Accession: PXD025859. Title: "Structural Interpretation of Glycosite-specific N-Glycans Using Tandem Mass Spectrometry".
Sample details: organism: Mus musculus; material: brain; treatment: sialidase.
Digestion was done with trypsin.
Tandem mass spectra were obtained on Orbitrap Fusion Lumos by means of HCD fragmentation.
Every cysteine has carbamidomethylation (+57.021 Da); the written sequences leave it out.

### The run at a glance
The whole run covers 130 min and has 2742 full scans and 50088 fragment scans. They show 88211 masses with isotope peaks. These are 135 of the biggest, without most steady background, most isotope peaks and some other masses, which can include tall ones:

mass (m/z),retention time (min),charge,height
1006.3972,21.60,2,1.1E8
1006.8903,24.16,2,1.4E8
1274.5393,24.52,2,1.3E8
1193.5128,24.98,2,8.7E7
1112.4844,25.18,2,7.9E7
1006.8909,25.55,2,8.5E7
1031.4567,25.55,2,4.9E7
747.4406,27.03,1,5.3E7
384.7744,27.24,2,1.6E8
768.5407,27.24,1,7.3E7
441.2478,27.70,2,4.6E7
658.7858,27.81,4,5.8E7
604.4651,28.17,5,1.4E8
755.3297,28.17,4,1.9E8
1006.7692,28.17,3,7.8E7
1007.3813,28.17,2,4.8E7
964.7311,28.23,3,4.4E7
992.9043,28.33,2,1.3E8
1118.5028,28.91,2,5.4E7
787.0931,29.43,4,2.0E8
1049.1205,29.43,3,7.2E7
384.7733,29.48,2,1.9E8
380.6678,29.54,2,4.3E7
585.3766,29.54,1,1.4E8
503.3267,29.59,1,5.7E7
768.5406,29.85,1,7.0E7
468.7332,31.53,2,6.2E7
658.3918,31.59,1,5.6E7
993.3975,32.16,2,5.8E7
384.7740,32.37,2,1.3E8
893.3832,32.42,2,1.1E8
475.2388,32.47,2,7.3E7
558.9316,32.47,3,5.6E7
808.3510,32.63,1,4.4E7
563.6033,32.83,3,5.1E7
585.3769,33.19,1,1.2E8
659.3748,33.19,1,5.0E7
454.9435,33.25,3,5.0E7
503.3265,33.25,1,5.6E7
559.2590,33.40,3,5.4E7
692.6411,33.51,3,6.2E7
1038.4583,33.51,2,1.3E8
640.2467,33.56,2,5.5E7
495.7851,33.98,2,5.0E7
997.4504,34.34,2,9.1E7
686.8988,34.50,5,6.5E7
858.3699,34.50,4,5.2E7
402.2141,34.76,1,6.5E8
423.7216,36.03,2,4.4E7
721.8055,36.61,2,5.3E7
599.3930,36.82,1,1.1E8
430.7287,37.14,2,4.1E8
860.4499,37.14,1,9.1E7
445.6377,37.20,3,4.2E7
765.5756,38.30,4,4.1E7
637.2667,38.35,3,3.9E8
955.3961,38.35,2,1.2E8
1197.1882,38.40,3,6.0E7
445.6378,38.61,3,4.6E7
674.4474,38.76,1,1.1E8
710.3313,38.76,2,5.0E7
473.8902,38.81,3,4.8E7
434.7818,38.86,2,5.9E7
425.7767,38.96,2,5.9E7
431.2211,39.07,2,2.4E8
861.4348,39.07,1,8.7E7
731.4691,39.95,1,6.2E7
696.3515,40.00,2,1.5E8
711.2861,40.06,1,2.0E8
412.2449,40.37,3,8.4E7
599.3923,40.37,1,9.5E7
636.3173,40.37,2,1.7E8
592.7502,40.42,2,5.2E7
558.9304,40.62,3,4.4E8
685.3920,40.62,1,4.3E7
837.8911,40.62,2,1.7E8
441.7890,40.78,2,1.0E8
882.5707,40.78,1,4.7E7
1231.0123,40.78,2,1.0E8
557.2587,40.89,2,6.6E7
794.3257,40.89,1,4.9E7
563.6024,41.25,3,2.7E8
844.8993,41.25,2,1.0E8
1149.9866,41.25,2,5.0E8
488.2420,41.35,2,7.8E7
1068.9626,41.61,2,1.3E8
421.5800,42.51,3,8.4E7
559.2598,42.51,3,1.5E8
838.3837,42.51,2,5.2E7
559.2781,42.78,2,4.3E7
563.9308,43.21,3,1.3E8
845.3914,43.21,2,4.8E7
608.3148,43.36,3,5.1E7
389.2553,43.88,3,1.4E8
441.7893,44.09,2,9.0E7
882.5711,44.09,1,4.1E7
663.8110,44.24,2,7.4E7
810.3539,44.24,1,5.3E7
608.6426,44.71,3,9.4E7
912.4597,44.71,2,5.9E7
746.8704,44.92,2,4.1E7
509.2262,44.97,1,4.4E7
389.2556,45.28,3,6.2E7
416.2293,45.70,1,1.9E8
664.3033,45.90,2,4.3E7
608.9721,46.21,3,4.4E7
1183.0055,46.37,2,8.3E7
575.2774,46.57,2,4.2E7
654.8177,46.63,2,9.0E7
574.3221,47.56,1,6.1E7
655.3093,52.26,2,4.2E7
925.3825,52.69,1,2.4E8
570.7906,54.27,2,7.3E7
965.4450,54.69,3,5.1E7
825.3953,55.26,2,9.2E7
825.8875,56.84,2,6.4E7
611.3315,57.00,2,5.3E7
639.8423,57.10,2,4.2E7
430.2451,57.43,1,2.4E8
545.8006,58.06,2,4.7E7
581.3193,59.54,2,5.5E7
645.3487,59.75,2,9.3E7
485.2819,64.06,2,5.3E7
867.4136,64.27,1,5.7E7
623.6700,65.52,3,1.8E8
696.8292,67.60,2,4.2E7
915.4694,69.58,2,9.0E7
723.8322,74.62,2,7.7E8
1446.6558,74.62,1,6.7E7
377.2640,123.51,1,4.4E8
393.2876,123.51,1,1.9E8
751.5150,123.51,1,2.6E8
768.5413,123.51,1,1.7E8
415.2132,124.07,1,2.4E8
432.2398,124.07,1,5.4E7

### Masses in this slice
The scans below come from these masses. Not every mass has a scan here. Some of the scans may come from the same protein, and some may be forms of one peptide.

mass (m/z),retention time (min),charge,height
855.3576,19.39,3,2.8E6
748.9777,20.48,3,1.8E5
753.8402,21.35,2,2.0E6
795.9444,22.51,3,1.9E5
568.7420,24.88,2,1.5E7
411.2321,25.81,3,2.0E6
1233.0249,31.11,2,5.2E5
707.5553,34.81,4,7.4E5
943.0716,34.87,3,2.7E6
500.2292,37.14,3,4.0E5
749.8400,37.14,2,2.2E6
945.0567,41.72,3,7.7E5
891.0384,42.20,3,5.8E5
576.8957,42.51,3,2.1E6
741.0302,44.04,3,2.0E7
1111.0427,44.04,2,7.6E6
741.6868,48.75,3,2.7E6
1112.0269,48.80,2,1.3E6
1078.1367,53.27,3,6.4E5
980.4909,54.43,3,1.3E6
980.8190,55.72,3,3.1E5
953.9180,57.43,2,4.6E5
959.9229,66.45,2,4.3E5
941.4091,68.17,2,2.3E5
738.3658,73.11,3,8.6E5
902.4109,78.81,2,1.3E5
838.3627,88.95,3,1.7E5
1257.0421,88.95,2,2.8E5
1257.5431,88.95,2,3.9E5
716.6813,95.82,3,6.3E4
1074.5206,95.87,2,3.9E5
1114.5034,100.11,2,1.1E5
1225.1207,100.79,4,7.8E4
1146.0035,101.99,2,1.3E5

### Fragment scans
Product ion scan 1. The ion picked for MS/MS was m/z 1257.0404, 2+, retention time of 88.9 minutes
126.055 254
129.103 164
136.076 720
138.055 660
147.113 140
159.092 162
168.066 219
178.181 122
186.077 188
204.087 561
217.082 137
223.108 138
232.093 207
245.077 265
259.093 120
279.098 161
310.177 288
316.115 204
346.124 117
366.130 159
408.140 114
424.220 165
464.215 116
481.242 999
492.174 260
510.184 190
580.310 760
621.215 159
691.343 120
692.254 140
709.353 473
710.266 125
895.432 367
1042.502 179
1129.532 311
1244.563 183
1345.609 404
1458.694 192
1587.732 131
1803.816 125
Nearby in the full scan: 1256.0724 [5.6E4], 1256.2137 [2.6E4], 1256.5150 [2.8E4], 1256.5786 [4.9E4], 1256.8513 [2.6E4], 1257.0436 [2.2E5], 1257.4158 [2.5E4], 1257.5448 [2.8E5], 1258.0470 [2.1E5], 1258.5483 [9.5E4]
Peptide matches:
- SGSYDEASEEITDSFWEVGNYK, very high, 99%
Protein: Protein kinase C and casein kinase substrate in neurons protein 1 (Pacsin1, Q61644)
Peak labels: y4 481.242 | y5 580.310 | imm. Y 136.076 | y6 709.353 | y11 1345.609 | y7 895.432 | y9 1129.532 | y2 310.177 | int(DE) 245.077 | b5-H2O 492.174 | b3 232.093 | int(DEA) 316.115 | y12 1458.694 | b5 510.184 | y10 1244.563 | y8 1042.502 | y3 424.220 | y1-H2O 129.103 | imm. W 159.092 | int(YD) 279.098 | b6-H2O 621.215 | int(SYD) 366.130 | y1 147.113 | b7-H2O 692.254 | int(SE) 217.082 | y13 1587.732 | b7 710.266 | y15 1803.816 | y6-H2O 691.343 | int(EE) 259.093 | int(SEE) 346.124 | y4-NH3 464.215 | int(YDE) 408.140

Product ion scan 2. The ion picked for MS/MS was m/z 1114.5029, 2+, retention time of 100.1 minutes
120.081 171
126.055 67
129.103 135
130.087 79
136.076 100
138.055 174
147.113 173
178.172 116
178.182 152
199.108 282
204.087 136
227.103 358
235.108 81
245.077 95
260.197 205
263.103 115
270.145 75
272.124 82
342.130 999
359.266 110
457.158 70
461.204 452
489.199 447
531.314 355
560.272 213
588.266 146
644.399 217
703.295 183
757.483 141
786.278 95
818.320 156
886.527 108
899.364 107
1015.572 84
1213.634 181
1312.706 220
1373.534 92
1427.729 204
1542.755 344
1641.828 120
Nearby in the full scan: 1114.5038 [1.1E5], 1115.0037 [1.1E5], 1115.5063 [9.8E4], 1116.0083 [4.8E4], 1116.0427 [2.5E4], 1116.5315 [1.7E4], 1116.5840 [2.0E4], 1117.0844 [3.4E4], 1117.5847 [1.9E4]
Peptide matches:
- PEDFVDDVS(+79.97)EEELLGDVLK, very high, 99%
Protein: Eukaryotic translation initiation factor 3 subunit B (Eif3b, Q8JZQ9)
Peak labels: b3 342.130 | a4 461.204 | b4 489.199 | b2 227.103 | y5 531.314 | y14-H3PO4 1542.755 | a2 199.108 | y12-H3PO4 1312.706 | y6 644.399 | a5 560.272 | y2 260.197 | y13-H3PO4 1427.729 | b6 703.295 | y11-H3PO4 1213.634 | y1 147.113 | imm. F 120.081 | b7 818.320 | b5 588.266 | y7 757.483 | y1-H2O 129.103 | y15-H3PO4 1641.828 | int(DF) 263.103 | y3 359.266 | y8 886.527 | int(ED) 245.077 | b12-H3PO4 1373.534 | y9 1015.572 | int(GDV) 272.124 | int(DF-CO) 235.108 | y1-NH3 130.087

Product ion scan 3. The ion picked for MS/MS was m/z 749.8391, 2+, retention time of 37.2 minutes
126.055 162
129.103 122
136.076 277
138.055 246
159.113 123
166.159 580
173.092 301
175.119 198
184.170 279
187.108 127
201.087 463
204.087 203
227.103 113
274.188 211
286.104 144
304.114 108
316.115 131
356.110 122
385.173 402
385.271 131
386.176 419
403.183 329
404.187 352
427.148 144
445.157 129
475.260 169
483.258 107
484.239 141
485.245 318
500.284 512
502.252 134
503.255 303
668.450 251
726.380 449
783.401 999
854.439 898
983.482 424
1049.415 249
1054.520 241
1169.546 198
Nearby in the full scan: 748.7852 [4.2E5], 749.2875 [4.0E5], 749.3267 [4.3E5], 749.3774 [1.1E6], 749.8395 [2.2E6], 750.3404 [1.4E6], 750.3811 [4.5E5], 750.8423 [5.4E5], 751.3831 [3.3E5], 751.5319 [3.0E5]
Peptide matches:
- AEEDAEAGPEPEVR, very high, 99%
Protein: Eukaryotic translation initiation factor 3 subunit B (Eif3b, Q8JZQ9)
Peak labels: y7 783.401 | y8 854.439 | y4 500.284 | b2 201.087 | y6 726.380 | y9 983.482 | a2 173.092 | y10 1054.520 | y2 274.188 | y11 1169.546 | y1 175.119 | b4-H2O 427.148 | int(EDA) 316.115 | b4 445.157 | int(PE) 227.103 | y4-NH3 483.258

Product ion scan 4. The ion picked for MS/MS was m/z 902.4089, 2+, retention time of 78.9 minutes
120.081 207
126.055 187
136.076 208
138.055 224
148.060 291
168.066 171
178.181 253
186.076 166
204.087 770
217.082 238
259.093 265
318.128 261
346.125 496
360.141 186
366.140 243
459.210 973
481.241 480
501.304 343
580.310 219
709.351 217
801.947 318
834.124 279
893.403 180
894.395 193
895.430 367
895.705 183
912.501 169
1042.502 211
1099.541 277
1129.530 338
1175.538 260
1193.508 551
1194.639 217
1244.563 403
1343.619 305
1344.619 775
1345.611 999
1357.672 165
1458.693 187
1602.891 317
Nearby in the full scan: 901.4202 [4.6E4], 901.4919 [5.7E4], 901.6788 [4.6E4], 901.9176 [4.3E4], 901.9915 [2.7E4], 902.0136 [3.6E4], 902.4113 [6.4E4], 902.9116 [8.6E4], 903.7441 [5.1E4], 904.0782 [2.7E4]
Relative to scan 1, this peptide measures about 709.26 Da lighter. The peaks in common include that scan's y5, y6, y7, y8, y9, y10, y11 and y12.
Peptide matches:
- SEEITDSFWEVGNYK, very high, 99%
Protein: Protein kinase C and casein kinase substrate in neurons protein 1 (Pacsin1, Q61644)
Peak labels: y11 1345.611 | b4 459.210 | b3 346.125 | y4 481.241 | y10 1244.563 | y7 895.430 | y9 1129.530 | int(EE) 259.093 | a3 318.128 | b2 217.082 | y5 580.310 | y6 709.351 | y8 1042.502 | imm. Y 136.076 | imm. F 120.081 | y12 1458.693 | parent-H2O++ 893.403

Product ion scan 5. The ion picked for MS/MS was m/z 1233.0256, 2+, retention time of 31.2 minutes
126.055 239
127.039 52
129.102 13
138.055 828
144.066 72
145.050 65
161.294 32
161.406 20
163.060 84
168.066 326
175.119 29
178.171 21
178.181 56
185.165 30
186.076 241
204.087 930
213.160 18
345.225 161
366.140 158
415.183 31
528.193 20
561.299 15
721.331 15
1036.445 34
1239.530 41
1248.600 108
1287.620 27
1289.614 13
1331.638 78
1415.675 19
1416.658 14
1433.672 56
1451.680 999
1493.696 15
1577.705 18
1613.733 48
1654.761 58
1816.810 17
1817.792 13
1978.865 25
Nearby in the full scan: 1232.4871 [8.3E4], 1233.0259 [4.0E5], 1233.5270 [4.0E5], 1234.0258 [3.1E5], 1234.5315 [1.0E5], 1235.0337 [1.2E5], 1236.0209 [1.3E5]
Peptide matches:
- IVSNNCTDGLR carrying about 1216 Da of N-glycan of unsettled composition, high, 90%
Protein: VPS10 domain-containing receptor SorCS3 (Sorcs3, Q8VI51)
Peak labels: Y1 1451.680 | HexNAc 204.087 | HexNAc fragment 138.055 | HexNAc-2H2O 168.066 | HexNAc-H2O 186.076 | y3 345.225 | HexHexNAc 366.140 | Y0 1248.600 | HexNAc fragment 144.066 | Y2 1654.761 | y9 1036.445 | a2 185.165 | y1 175.119 | Y4 1978.865 | Hex2HexNAc 528.193 | b2 213.160 | Y3 1816.810 | y6 721.331 | y5 561.299

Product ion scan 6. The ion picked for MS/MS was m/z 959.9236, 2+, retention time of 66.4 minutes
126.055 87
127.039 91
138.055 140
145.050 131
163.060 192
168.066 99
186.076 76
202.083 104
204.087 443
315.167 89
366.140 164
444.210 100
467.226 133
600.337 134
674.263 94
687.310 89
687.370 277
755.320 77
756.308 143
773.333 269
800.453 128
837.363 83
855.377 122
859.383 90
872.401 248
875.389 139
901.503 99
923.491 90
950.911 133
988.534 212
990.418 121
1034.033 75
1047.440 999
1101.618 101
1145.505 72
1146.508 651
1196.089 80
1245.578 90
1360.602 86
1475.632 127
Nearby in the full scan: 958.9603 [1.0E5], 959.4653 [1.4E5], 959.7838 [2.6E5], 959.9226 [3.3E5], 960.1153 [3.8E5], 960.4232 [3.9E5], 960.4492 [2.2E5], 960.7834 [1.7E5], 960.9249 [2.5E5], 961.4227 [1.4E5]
Peptide matches:
- NSIEDDVCQLVY(+79.97)VER, high, 85%
Protein: BRCA1-associated protein (Brap, Q99MP8)
Peak labels: y8 1146.508 | b7 773.333 | b7-NH3 756.308 | parent-H2O++ 950.911 | y11 1475.632 | b2 202.083 | b4 444.210 | b6 674.263 | y9 1245.578 | y13++ 859.383 | b3 315.167 | y10 1360.602 | b7-H2O 755.320

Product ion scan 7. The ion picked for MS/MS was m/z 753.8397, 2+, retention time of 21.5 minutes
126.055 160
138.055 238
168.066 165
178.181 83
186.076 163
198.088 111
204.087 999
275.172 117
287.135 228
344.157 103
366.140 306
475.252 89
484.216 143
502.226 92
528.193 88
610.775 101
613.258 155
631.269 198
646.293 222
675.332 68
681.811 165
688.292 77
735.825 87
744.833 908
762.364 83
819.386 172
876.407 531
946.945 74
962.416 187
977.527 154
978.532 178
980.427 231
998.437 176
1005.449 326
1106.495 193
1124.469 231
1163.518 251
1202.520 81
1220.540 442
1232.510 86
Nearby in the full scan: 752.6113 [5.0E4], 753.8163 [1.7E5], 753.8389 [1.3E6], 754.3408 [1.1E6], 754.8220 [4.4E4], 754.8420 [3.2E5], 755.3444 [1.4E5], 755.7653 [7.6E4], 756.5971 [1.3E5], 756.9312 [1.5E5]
Peptide matches:
- STWRDCPEAEQK, high, 90%
Protein: Ubiquitin carboxyl-terminal hydrolase MINDY (FAM188A, A0A8V0XHJ6, Gallus gallus)
Peak labels: parent-H2O++ 744.833 | b5 646.293 | y2 275.172 | y4 475.252 | b10 1232.510

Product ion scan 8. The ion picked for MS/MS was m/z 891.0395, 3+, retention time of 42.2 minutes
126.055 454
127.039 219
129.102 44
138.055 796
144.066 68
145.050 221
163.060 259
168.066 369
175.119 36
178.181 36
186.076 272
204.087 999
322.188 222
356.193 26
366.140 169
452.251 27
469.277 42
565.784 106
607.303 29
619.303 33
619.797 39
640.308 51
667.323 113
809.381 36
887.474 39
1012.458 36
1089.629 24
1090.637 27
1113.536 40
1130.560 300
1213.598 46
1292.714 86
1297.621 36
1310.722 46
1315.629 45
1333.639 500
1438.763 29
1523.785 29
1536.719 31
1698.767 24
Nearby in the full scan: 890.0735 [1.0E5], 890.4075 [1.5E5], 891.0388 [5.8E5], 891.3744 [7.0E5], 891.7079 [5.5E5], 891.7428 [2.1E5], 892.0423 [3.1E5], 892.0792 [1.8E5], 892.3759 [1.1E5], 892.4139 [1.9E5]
Peptide matches:
- N(+1540.53)ESHLIDFR, high, 90%
Protein: Glutathione hydrolase 7 (Ggt7, Q99JP7)
Peak labels: HexNAc 204.087 | HexNAc fragment 138.055 | Y1 1333.639 | HexNAc-2H2O 168.066 | Y0 1130.560 | HexNAc-H2O 186.076 | y2 322.188 | HexHexNAc 366.140 | Y1++ 667.323 | Y0++ 565.784 | HexNAc fragment 144.066 | y7 887.474 | b7 809.381 | y1 175.119 | Y2 1536.719 | Y3 1698.767

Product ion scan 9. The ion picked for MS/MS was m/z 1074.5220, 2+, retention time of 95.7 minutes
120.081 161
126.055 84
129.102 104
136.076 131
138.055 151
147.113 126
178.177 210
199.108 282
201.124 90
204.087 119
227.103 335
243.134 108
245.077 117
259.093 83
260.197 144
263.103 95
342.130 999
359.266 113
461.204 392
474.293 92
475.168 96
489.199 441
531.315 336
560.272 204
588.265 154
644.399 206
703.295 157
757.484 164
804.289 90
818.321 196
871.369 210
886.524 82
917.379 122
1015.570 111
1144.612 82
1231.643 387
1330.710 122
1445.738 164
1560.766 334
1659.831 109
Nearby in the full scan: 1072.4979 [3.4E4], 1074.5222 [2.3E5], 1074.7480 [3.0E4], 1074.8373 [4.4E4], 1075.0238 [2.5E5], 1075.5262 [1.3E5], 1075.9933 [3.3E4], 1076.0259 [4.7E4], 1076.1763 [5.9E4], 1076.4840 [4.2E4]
Against scan 2, the neutral mass is about 79.96 Da lighter. Shared peaks include scan 2's y1, y2, y3, y5, y6, y7, y8 and y9.
Peptide matches:
- PEDFVDDVSEEELLGDVLK, very high, 99%
Protein: Eukaryotic translation initiation factor 3 subunit B (Eif3b, Q8JZQ9)
Peak labels: b3 342.130 | b4 489.199 | a4 461.204 | y11 1231.643 | y5 531.315 | b2 227.103 | y14 1560.766 | a2 199.108 | y6 644.399 | a5 560.272 | b7 818.321 | y13 1445.738 | y7 757.484 | imm. F 120.081 | b6 703.295 | b5 588.265 | y2 260.197 | y1 147.113 | y12 1330.710 | int(ED) 245.077 | y3 359.266 | y9 1015.570 | y15 1659.831 | int(EL) 243.134 | y1-H2O 129.102 | int(SEEE) 475.168 | int(DF) 263.103 | y4 474.293 | int(EE) 259.093 | y10 1144.612 | y8 886.524

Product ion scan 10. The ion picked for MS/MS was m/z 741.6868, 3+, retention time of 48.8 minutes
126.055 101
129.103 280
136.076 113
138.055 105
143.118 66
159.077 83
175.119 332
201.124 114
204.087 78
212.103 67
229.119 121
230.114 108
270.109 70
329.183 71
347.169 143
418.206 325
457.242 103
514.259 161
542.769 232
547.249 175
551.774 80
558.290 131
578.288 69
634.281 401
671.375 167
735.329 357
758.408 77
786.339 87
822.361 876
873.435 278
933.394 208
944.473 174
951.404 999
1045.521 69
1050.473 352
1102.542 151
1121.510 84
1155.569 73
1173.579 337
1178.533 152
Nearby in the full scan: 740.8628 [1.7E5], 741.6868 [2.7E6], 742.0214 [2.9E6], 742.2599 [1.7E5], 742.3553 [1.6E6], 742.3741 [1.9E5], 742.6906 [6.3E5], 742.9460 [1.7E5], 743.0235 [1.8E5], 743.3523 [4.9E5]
Peptide matches:
- KAEGATLSN(+0.98)ATGAVESTSQ(+0.98)AGDR, very high, 99%
Protein: Protein kinase C and casein kinase substrate in neurons protein 1 (Pacsin1, Q61644)
Peak labels: y9 951.404 | y8 822.361 | y6 634.281 | y7 735.329 | y10 1050.473 | b13 1173.579 | y1 175.119 | y4 418.206 | b9 873.435 | b12-H2O++ 542.769 | y9-H2O 933.394 | y5 547.249 | b10 944.473 | b7 671.375 | b11-H2O++ 514.259 | y12 1178.533 | b12 1102.542 | y3 347.169 | b6 558.290 | int(VE) 229.119 | int(LS) 201.124 | int(GAT) 230.114 | b5 457.242 | y11 1121.510 | int(TG) 159.077 | b12++ 551.774 | b8 758.408 | b13-H2O 1155.569 | b3 329.183 | b13-H2O++ 578.288 | b11 1045.521 | int(GAT-H2O) 212.103

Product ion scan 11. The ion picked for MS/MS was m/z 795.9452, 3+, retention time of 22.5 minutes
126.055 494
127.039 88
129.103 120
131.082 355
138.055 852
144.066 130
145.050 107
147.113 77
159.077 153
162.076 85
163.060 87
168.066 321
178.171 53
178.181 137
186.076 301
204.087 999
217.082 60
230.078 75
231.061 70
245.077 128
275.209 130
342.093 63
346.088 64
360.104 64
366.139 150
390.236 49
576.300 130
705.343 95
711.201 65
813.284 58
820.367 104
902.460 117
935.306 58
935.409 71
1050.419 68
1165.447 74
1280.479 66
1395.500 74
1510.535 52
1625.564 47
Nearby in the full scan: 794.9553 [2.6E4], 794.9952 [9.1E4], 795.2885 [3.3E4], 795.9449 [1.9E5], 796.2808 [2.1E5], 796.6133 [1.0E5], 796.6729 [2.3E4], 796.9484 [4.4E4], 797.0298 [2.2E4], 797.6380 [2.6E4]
Peptide matches:
- SANDEDEDDDDDDDDQ(+0.98)GEDKK, very high, 99%
Protein: Family with sequence similarity 171, member A1 (Fam171a1, A2ATK9)
Peak labels: a2 131.082 | b2 159.077 | y5 576.300 | y2 275.209 | y1-H2O 129.103 | y7 820.367 | y6 705.343 | y1 147.113 | y10 1165.447 | y12 1395.500 | y9 1050.419 | y11 1280.479 | int(DDD) 346.088 | int(DED) 360.104 | int(DED-H2O) 342.093 | y14++ 813.284 | y13 1510.535 | y3 390.236 | y14 1625.564

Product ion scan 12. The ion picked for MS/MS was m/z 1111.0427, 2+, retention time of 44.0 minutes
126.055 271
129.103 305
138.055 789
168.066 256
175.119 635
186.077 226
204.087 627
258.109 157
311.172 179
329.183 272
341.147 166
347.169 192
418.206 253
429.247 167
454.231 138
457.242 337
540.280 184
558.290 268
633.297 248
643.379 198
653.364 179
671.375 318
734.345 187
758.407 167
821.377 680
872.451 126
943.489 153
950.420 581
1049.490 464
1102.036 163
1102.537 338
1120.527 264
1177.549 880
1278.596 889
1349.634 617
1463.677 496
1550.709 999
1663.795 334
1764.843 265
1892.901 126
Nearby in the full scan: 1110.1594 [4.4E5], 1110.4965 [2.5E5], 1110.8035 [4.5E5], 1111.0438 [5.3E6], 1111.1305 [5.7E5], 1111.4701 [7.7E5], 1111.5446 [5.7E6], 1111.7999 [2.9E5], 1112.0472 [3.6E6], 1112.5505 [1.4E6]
Compared with scan 10, the neutral mass is about 1.97 Da lighter. Recurring here: scan 10's b3, b5, b6, b7, b8, y1, y3 and y4.
Peptide matches:
- KAEGATLSNATGAVESTSQAGDR, very high, 99%
Protein: Protein kinase C and casein kinase substrate in neurons protein 1 (Pacsin1, Q61644)
Peak labels: y16 1550.709 | y13 1278.596 | y12 1177.549 | y8 821.377 | y1 175.119 | y14 1349.634 | y9 950.420 | y15 1463.677 | y10 1049.490 | parent-NH3++ 1102.537 | b5 457.242 | y17 1663.795 | b7 671.375 | b3 329.183 | b6 558.290 | y18 1764.843 | y11 1120.527 | y4 418.206 | y6 633.297 | a7 643.379 | y3 347.169 | y7 734.345 | b6-H2O 540.280 | b3-H2O 311.172 | b7-H2O 653.364 | b8 758.407 | a5 429.247 | parent-H2O++ 1102.036 | int(AEG) 258.109 | b10 943.489 | b9 872.451 | y20 1892.901

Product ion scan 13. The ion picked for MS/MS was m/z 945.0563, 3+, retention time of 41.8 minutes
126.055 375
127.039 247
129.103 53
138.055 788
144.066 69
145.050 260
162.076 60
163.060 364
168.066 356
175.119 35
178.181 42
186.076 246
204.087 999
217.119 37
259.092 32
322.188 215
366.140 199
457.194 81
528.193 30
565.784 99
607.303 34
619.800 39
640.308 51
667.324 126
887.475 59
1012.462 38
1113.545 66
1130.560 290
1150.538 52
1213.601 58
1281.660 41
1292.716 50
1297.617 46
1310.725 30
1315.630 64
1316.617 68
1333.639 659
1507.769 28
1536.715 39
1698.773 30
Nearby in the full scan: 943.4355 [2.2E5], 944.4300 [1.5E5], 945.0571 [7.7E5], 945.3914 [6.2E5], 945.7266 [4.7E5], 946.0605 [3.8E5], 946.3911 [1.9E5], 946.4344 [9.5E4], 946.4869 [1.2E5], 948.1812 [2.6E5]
Peptide matches:
- N(+1702.58)ESHLIDFR, high, 90%
Protein: Glutathione hydrolase 7 (Ggt7, Q99JP7)
Peak labels: HexNAc 204.087 | HexNAc fragment 138.055 | Y1 1333.639 | HexNAc-2H2O 168.066 | Y0 1130.560 | HexNAc-H2O 186.076 | y2 322.188 | HexHexNAc 366.140 | Y1++ 667.324 | Y0++ 565.784 | HexNAc fragment 144.066 | y7 887.475 | Y2 1536.715 | y1 175.119 | Hex2HexNAc 528.193 | Y3 1698.773

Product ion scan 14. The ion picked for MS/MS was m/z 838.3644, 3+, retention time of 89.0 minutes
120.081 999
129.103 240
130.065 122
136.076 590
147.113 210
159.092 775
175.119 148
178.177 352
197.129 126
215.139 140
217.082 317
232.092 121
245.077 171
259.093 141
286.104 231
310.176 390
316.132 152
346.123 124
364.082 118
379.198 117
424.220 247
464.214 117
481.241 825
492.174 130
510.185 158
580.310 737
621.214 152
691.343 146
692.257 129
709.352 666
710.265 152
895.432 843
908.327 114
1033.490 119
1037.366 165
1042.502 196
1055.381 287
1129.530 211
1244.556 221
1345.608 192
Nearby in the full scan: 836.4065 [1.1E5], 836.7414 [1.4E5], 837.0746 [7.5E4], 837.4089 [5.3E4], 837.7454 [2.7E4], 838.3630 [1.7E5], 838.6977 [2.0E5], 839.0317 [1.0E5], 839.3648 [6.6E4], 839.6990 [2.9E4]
Same neutral mass as scan 1, at another charge and at about the same time. Recurring here: that scan's y4, y5, y6, y7, y8, y9, y10 and y11.
Peptide matches:
- SGSYDEASEEITDSFWEVGNYK, very high, 99%
Protein: Protein kinase C and casein kinase substrate in neurons protein 1 (Pacsin1, Q61644)
Peak labels: imm. F 120.081 | y7 895.432 | y4 481.241 | imm. W 159.092 | y5 580.310 | y6 709.352 | imm. Y 136.076 | y2 310.176 | int(SE) 217.082 | b10 1055.381 | y3 424.220 | y1-H2O 129.103 | y10 1244.556 | y9 1129.530 | y1 147.113 | y8 1042.502 | y11 1345.608 | int(DE) 245.077 | b10-H2O 1037.366 | b5 510.185 | int(WE) 316.132 | b7 710.265 | b6-H2O 621.214 | y6-H2O 691.343 | int(EE) 259.093 | int(IT) 215.139 | b5-H2O 492.174 | b7-H2O 692.257 | int(IT-H2O) 197.129 | int(SEE) 346.123 | b3 232.092 | y4-NH3 464.214 | b9-H2O 908.327

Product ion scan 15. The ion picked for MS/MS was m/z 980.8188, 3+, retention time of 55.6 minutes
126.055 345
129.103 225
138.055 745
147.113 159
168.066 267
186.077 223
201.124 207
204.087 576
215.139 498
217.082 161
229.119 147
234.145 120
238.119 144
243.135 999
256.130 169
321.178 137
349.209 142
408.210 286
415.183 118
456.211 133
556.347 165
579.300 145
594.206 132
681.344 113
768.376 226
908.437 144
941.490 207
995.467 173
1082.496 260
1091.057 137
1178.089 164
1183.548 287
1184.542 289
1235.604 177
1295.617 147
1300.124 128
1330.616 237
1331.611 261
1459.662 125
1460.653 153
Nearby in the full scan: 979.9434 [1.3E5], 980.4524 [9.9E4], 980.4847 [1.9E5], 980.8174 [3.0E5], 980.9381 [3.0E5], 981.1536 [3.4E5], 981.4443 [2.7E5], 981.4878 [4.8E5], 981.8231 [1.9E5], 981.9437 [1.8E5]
Peptide matches:
- IEVQ(+0.98)DSSGGTTALRPSASTQ(+0.98)ALSSSVSSSK, high, 85%
Protein: DNA damage-binding protein 1 (Ddb1, Q3U1J4)
Peak labels: b2 243.135 | a2 215.139 | y4 408.210 | y8 768.376 | y1-H2O 129.103 | y26++ 1235.604 | int(PSA) 256.130 | y25++ 1178.089 | y1 147.113 | int(PSA-H2O) 238.119 | y23++ 1091.057 | y3 321.178 | y27++ 1300.124 | y2 234.145 | y7 681.344

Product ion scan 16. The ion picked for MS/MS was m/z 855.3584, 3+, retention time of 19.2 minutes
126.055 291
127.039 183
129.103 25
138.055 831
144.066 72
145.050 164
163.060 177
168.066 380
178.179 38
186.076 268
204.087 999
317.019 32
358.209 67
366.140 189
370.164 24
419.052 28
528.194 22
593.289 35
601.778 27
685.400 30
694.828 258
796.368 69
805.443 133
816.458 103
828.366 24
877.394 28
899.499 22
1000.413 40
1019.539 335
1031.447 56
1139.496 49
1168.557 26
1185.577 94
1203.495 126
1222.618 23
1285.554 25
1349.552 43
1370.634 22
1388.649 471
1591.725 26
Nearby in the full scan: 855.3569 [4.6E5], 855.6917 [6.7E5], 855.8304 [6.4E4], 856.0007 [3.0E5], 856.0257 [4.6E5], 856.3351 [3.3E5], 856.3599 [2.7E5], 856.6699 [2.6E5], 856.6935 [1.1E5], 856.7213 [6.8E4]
Peptide matches: unidentified

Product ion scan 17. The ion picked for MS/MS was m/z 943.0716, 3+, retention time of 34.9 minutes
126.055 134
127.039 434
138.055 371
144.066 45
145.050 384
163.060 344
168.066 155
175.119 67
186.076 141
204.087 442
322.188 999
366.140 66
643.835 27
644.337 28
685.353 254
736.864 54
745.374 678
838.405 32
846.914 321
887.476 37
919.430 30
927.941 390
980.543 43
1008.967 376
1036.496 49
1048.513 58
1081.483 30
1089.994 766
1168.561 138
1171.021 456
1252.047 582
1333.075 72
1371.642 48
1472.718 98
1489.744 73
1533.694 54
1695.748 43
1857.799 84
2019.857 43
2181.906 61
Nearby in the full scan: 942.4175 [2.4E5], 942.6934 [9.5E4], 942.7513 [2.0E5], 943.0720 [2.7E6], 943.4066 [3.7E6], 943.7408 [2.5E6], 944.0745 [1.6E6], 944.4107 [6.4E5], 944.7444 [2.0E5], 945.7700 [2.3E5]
Peptide matches:
- RN(+1540.53)ESHLIDFR, high, 90%
Protein: Glutathione hydrolase 7 (Ggt7, Q99JP7)
Peak labels: y2 322.188 | Y5++ 1089.994 | Y1++ 745.374 | HexNAc 204.087 | Y3++ 927.941 | Y4++ 1008.967 | HexNAc fragment 138.055 | Y2++ 846.914 | HexNAc-2H2O 168.066 | HexNAc-H2O 186.076 | Y1 1489.744 | y1 175.119 | HexHexNAc 366.140 | HexNAc fragment 144.066 | y7 887.476 | Y0++ 13C 644.337 | Y0++ 643.835

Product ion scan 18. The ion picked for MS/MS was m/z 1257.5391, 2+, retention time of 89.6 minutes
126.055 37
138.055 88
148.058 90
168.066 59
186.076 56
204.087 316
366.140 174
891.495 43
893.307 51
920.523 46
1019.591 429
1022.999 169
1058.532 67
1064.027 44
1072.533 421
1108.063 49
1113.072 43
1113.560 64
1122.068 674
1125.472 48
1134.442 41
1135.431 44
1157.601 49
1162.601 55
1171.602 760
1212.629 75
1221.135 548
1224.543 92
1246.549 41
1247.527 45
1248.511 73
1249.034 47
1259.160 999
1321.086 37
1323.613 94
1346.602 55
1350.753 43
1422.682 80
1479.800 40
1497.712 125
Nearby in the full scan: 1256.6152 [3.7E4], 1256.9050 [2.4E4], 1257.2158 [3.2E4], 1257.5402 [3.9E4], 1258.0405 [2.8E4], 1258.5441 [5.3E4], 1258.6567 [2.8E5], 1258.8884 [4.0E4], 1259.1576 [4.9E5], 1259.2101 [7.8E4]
Peptide matches: unidentified

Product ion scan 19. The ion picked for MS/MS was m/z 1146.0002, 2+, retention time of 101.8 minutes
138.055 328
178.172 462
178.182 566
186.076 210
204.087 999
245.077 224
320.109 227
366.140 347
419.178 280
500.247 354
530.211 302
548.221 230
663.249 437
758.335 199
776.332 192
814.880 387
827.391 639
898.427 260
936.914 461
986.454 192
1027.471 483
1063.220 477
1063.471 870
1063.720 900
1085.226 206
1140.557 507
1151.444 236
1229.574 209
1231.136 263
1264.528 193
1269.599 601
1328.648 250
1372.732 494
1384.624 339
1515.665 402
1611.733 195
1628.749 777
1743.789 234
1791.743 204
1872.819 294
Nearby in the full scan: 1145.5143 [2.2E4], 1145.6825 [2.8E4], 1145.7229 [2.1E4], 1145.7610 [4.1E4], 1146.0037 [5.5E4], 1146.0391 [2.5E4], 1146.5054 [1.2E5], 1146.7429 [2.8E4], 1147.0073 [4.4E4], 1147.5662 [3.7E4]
Peptide matches:
- SLGQNPTEAELQDM(+15.99)VGEVDADG, low, 60%
Protein: Calmodulin, striated muscle (CCM1, P02597, Gallus gallus), if the peptide is right
Peak labels: b8 827.391 | b11 1140.557 | b10 1027.471 | b5 500.247 | b9 898.427 | y11 1151.444 | y17 1791.743 | b15-H2O 1611.733 | y12 1264.528

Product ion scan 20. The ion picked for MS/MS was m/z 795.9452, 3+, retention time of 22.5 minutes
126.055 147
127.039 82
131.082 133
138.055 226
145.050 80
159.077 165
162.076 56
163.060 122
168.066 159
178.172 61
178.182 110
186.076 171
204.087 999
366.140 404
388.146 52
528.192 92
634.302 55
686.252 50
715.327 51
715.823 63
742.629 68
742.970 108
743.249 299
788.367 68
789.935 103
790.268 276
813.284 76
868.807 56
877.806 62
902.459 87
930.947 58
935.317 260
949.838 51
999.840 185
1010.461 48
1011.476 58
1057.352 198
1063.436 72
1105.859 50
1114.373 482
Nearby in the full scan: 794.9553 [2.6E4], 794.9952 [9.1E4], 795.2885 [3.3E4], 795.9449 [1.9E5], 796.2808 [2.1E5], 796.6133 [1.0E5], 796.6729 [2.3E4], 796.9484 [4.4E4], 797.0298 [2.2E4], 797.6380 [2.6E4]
Peptide matches:
- SANDEDEDDDDDDDDQ(+0.98)GEDKK, moderate, 70%
Protein: Family with sequence similarity 171, member A1 (Fam171a1, A2ATK9), if the peptide is right
Peak labels: y19++ 1114.373 | b7-H2O 743.249 | parent-NH3+++ 790.268 | y16++ 935.317 | y18++ 1057.352 | y17++ 999.840 | b2 159.077 | a2 131.082 | parent-H2O+++ 789.935 | y14++ 813.284 | y15++ 877.806 | y15-H2O++ 868.807 | b4 388.146 | y19-NH3++ 1105.859

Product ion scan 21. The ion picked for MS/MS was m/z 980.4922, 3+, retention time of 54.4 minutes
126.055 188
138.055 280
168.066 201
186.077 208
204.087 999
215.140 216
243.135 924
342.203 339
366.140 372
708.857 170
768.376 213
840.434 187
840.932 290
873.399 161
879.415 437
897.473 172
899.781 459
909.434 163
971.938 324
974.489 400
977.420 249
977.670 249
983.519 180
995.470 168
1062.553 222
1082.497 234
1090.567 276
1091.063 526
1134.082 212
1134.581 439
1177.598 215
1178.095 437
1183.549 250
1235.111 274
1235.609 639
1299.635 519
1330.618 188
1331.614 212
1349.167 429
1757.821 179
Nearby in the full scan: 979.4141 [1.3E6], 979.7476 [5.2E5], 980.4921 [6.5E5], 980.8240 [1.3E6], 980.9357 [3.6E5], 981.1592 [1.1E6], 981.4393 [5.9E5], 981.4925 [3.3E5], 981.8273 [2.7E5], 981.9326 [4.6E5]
Against scan 15, the neutral mass is about 0.98 Da lighter. Recurring here: scan 15's b2, y8, y23++, y25++ and y26++. Moved by the same mass, divided by the ion's charge: scan 15's y27++ to 1299.635.
Peptide matches:
- IEVQDSSGGTTALRPSASTQ(+0.98)ALSSSVSSSK, moderate, 80%
Protein: DNA damage-binding protein 1 (Ddb1, Q3U1J4), if the peptide is right
Peak labels: b2 243.135 | y26++ 1235.609 | y23++ 1091.063 | y27++ 1299.635 | y28+++ 899.781 | y24++ 1134.581 | y25++ 1178.095 | y28++ 1349.167 | parent-H2O+++ 974.489 | b3 342.203 | y17++ 840.932 | y22++ 1062.553 | a2 215.140 | y8 768.376 | y20++ 983.519 | y18++ 897.473 | b9 873.399

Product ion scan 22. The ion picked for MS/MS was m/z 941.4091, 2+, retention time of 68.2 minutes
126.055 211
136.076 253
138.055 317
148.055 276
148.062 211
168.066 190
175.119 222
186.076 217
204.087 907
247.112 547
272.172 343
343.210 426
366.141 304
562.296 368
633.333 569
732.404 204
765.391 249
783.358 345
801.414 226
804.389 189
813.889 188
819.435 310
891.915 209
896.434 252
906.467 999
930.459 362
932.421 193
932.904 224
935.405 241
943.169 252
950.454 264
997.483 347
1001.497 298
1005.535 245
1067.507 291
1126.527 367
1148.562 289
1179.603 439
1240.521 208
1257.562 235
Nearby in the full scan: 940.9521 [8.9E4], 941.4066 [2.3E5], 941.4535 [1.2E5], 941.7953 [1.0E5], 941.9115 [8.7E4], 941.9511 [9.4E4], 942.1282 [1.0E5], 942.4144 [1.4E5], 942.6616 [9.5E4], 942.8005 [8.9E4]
Peptide matches:
- SAYDSTMETMNYAQ(+0.98)IR, low, 60%
- SAYDSTMETMN(+0.98)YAQIR, very low, 30%
Protein: ATP-citrate synthase (Acly, Q91V92)
Peak labels, taking the likeliest candidate: y9 1126.527 | y8 997.483 | imm. Y 136.076 | y7 896.434 | y6 765.391 | y10 1257.562 | parent-NH3++ 932.904 | y1 175.119

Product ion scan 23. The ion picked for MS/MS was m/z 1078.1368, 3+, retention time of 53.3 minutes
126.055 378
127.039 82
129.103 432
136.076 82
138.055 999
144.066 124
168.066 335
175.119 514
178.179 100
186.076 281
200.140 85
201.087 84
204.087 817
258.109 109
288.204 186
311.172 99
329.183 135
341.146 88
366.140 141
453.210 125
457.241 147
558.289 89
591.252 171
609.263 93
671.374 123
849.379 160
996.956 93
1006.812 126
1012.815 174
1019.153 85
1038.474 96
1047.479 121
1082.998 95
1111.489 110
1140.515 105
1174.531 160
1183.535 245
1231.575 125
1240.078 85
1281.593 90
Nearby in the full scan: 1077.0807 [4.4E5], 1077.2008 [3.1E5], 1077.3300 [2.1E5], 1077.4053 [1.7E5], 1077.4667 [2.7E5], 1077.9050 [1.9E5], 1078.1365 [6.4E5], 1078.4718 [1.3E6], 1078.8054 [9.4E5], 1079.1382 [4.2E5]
Peptide matches:
- KAEGATLS(+79.97)NATGAVESTSQAGDRGSVSS(+79.97)YDR, very low, 15%
- KAEGATLSNATGAVESTSQAGDRGS(+79.97)VSS(+79.97)YDR, very low, 10%
- KAEGATLSNATGAVESTS(+79.97)QAGDRGSVSS(+79.97)YDR, very low, 10%
- KAEGATLSNATGAVES(+79.97)TSQAGDRGSVSS(+79.97)YDR, very low, 10%
Protein: Protein kinase C and casein kinase substrate in neurons protein 1 (Pacsin1, Q61644), if the peptide is right
Peak labels, taking the likeliest candidate: y1 175.119 | b5 457.241 | b3 329.183 | y3 453.210 | b7 671.374 | int(AEG) 258.109 | b3-H2O 311.172 | y5-H3PO4 609.263 | b6 558.289 | b2 200.140 | imm. Y 136.076

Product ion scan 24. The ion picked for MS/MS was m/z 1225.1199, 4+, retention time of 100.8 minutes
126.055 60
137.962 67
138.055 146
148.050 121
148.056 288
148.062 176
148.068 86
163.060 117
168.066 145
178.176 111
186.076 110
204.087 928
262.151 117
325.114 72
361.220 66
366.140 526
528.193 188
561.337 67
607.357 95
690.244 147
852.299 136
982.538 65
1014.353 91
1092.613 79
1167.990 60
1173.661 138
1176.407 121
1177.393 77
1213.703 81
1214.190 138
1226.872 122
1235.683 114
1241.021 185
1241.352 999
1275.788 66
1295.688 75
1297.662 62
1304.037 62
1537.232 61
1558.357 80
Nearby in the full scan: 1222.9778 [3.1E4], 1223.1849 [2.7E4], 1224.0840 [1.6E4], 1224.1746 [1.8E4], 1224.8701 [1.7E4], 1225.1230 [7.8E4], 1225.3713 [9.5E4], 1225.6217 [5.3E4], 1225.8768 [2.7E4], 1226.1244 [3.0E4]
Peptide matches: no confident match

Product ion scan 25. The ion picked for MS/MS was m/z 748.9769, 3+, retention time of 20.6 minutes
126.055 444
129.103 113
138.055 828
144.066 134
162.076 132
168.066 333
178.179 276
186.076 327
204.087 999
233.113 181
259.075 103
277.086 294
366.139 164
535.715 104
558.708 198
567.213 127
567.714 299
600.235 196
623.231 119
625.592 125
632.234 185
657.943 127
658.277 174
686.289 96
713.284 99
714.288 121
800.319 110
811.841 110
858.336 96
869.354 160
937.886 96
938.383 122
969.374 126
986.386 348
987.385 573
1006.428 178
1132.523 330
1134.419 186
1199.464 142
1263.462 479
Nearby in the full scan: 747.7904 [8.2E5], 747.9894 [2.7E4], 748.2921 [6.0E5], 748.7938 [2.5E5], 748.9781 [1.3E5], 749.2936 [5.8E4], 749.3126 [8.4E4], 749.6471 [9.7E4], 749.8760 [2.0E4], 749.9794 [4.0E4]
Peptide matches:
- GDTPHDGGHGGGGHGDCEELQR, low, 60%
Protein: Electrogenic sodium bicarbonate cotransporter 1 (Slc4a4, O88343), if the peptide is right
Peak labels: y8 1006.428 | y19+++ 13C 658.277 | y17++ 869.354 | y19+++ 657.943 | y18++ 13C 938.383 | y16++ 811.841 | y18++ 937.886 | y13++ 686.289

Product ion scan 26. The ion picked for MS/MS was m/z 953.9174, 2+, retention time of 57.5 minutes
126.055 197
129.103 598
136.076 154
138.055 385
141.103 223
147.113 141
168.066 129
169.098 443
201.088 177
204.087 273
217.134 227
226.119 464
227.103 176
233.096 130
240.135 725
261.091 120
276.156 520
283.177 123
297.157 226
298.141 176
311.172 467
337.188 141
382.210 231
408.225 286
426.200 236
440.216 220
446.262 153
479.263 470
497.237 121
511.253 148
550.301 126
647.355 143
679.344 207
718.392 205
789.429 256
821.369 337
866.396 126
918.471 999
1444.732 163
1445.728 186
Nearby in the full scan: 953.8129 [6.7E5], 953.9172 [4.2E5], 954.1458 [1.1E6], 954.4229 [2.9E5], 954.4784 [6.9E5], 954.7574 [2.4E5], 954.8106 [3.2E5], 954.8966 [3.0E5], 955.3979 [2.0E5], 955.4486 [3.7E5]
Peptide matches:
- PAAADSEGEEEEDTAKEK via the M+1 peak, high, 85%
Peak labels: b3 240.135 | y1-H2O 129.103 | y2 276.156 | b4 311.172 | b2 169.098 | b5 426.200 | a2 141.103 | y1 147.113 | a4 283.177

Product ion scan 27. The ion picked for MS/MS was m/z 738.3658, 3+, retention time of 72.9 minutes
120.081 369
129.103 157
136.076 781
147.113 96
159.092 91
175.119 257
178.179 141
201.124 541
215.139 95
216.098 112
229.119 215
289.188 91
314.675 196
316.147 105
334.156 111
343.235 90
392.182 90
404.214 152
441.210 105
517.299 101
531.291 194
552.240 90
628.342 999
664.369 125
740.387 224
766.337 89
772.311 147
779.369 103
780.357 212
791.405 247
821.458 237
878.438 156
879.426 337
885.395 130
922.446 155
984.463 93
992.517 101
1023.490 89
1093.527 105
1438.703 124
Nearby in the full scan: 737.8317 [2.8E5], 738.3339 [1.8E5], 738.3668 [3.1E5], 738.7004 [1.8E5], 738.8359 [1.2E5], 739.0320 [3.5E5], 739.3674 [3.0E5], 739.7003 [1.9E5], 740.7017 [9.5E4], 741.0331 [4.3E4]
Peptide matches:
- LGEHN(+0.98)IDVLEGNEQFIN(+0.98)AAK, low, 60%
- LGEHNIDVLEGNEQ(+0.98)FIN(+0.98)AAK, very low, 20%
Protein: Trypsin (P00761, Sus scrofa), a common contaminant, if the peptide is right
Peak labels, taking the likeliest candidate: y2-NH3 201.124 | imm. F 120.081 | b8 879.426 | b7 780.357 | y1-H2O 129.103 | y4 404.214 | y6 664.369 | y5 517.299 | b9 992.517 | y1 147.113 | y3 289.188 | b5 552.240

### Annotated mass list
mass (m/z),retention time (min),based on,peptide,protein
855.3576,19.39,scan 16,unknown,-
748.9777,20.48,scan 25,GDTPHDGGHGGGGHGDCEELQR (uncertain),"Slc4a4, if the peptide is right"
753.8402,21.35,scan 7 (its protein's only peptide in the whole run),STWRDCPEAEQK,FAM188A (rests on one peptide)
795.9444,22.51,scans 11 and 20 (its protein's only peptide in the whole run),SANDEDEDDDDDDDDQ(+0.98)GEDKK,Fam171a1 (rests on one peptide)
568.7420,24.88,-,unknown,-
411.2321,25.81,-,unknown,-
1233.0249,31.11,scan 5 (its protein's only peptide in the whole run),IVSNNCTDGLR carrying about 1216 Da of N-glycan of unsettled composition,Sorcs3 (rests on one peptide)
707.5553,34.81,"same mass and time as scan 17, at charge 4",RN(+1540.53)ESHLIDFR,Ggt7
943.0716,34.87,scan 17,RN(+1540.53)ESHLIDFR,Ggt7
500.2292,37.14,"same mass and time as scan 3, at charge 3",AEEDAEAGPEPEVR,Eif3b
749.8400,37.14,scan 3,AEEDAEAGPEPEVR,Eif3b
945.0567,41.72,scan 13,N(+1702.58)ESHLIDFR,Ggt7
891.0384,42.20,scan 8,N(+1540.53)ESHLIDFR,Ggt7
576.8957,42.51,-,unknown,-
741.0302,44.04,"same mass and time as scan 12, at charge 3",KAEGATLSNATGAVESTSQAGDR,Pacsin1
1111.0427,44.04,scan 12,KAEGATLSNATGAVESTSQAGDR,Pacsin1
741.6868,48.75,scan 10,KAEGATLSN(+0.98)ATGAVESTSQ(+0.98)AGDR,Pacsin1
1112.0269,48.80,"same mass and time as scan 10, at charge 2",KAEGATLSN(+0.98)ATGAVESTSQ(+0.98)AGDR,Pacsin1
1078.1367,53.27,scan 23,KAEGATLS(+79.97)NATGAVESTSQAGDRGSVSS(+79.97)YDR (only a guess),"Pacsin1, if the peptide is right"
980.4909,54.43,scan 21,IEVQDSSGGTTALRPSASTQ(+0.98)ALSSSVSSSK (uncertain),"Ddb1, if the peptide is right"
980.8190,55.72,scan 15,IEVQ(+0.98)DSSGGTTALRPSASTQ(+0.98)ALSSSVSSSK,Ddb1
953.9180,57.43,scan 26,PAAADSEGEEEEDTAKEK via the M+1 peak,-
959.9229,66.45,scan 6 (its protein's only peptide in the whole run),NSIEDDVCQLVY(+79.97)VER,Brap (rests on one peptide)
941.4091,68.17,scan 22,SAYDSTMETMNYAQ(+0.98)IR (site uncertain),Acly
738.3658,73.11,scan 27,LGEHN(+0.98)IDVLEGNEQFIN(+0.98)AAK (uncertain),"Trypsin (P00761) of Sus scrofa, a contaminant, if the peptide is right"
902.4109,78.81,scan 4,SEEITDSFWEVGNYK,Pacsin1
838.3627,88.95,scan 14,SGSYDEASEEITDSFWEVGNYK,Pacsin1
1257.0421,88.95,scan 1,SGSYDEASEEITDSFWEVGNYK,Pacsin1
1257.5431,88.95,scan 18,unknown,-
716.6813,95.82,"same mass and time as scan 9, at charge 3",PEDFVDDVSEEELLGDVLK,Eif3b
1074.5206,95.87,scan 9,PEDFVDDVSEEELLGDVLK,Eif3b
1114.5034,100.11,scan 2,PEDFVDDVS(+79.97)EEELLGDVLK,Eif3b
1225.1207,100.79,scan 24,unknown,-
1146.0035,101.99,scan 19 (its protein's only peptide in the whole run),SLGQNPTEAELQDM(+15.99)VGEVDADG (uncertain),"CCM1, if the peptide is right (rests on one peptide)"

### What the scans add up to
- Scans 1, 4, 10, 12 and 14: 3 peptides of Protein kinase C and casein kinase substrate in neurons protein 1 (Pacsin1, Q61644). These scans cover residues 2-23 and 319-341 of its 441 residues. Scan 23 may belong here too.
- Scans 2, 3 and 9: 2 peptides of Eukaryotic translation initiation factor 3 subunit B (Eif3b, Q8JZQ9). These scans cover residues 48-61 and 145-163 of its 803 residues.
- Scans 8, 13 and 17: 2 peptides of Glutathione hydrolase 7 (Ggt7, Q99JP7). These scans cover residues 197-206 of its 662 residues.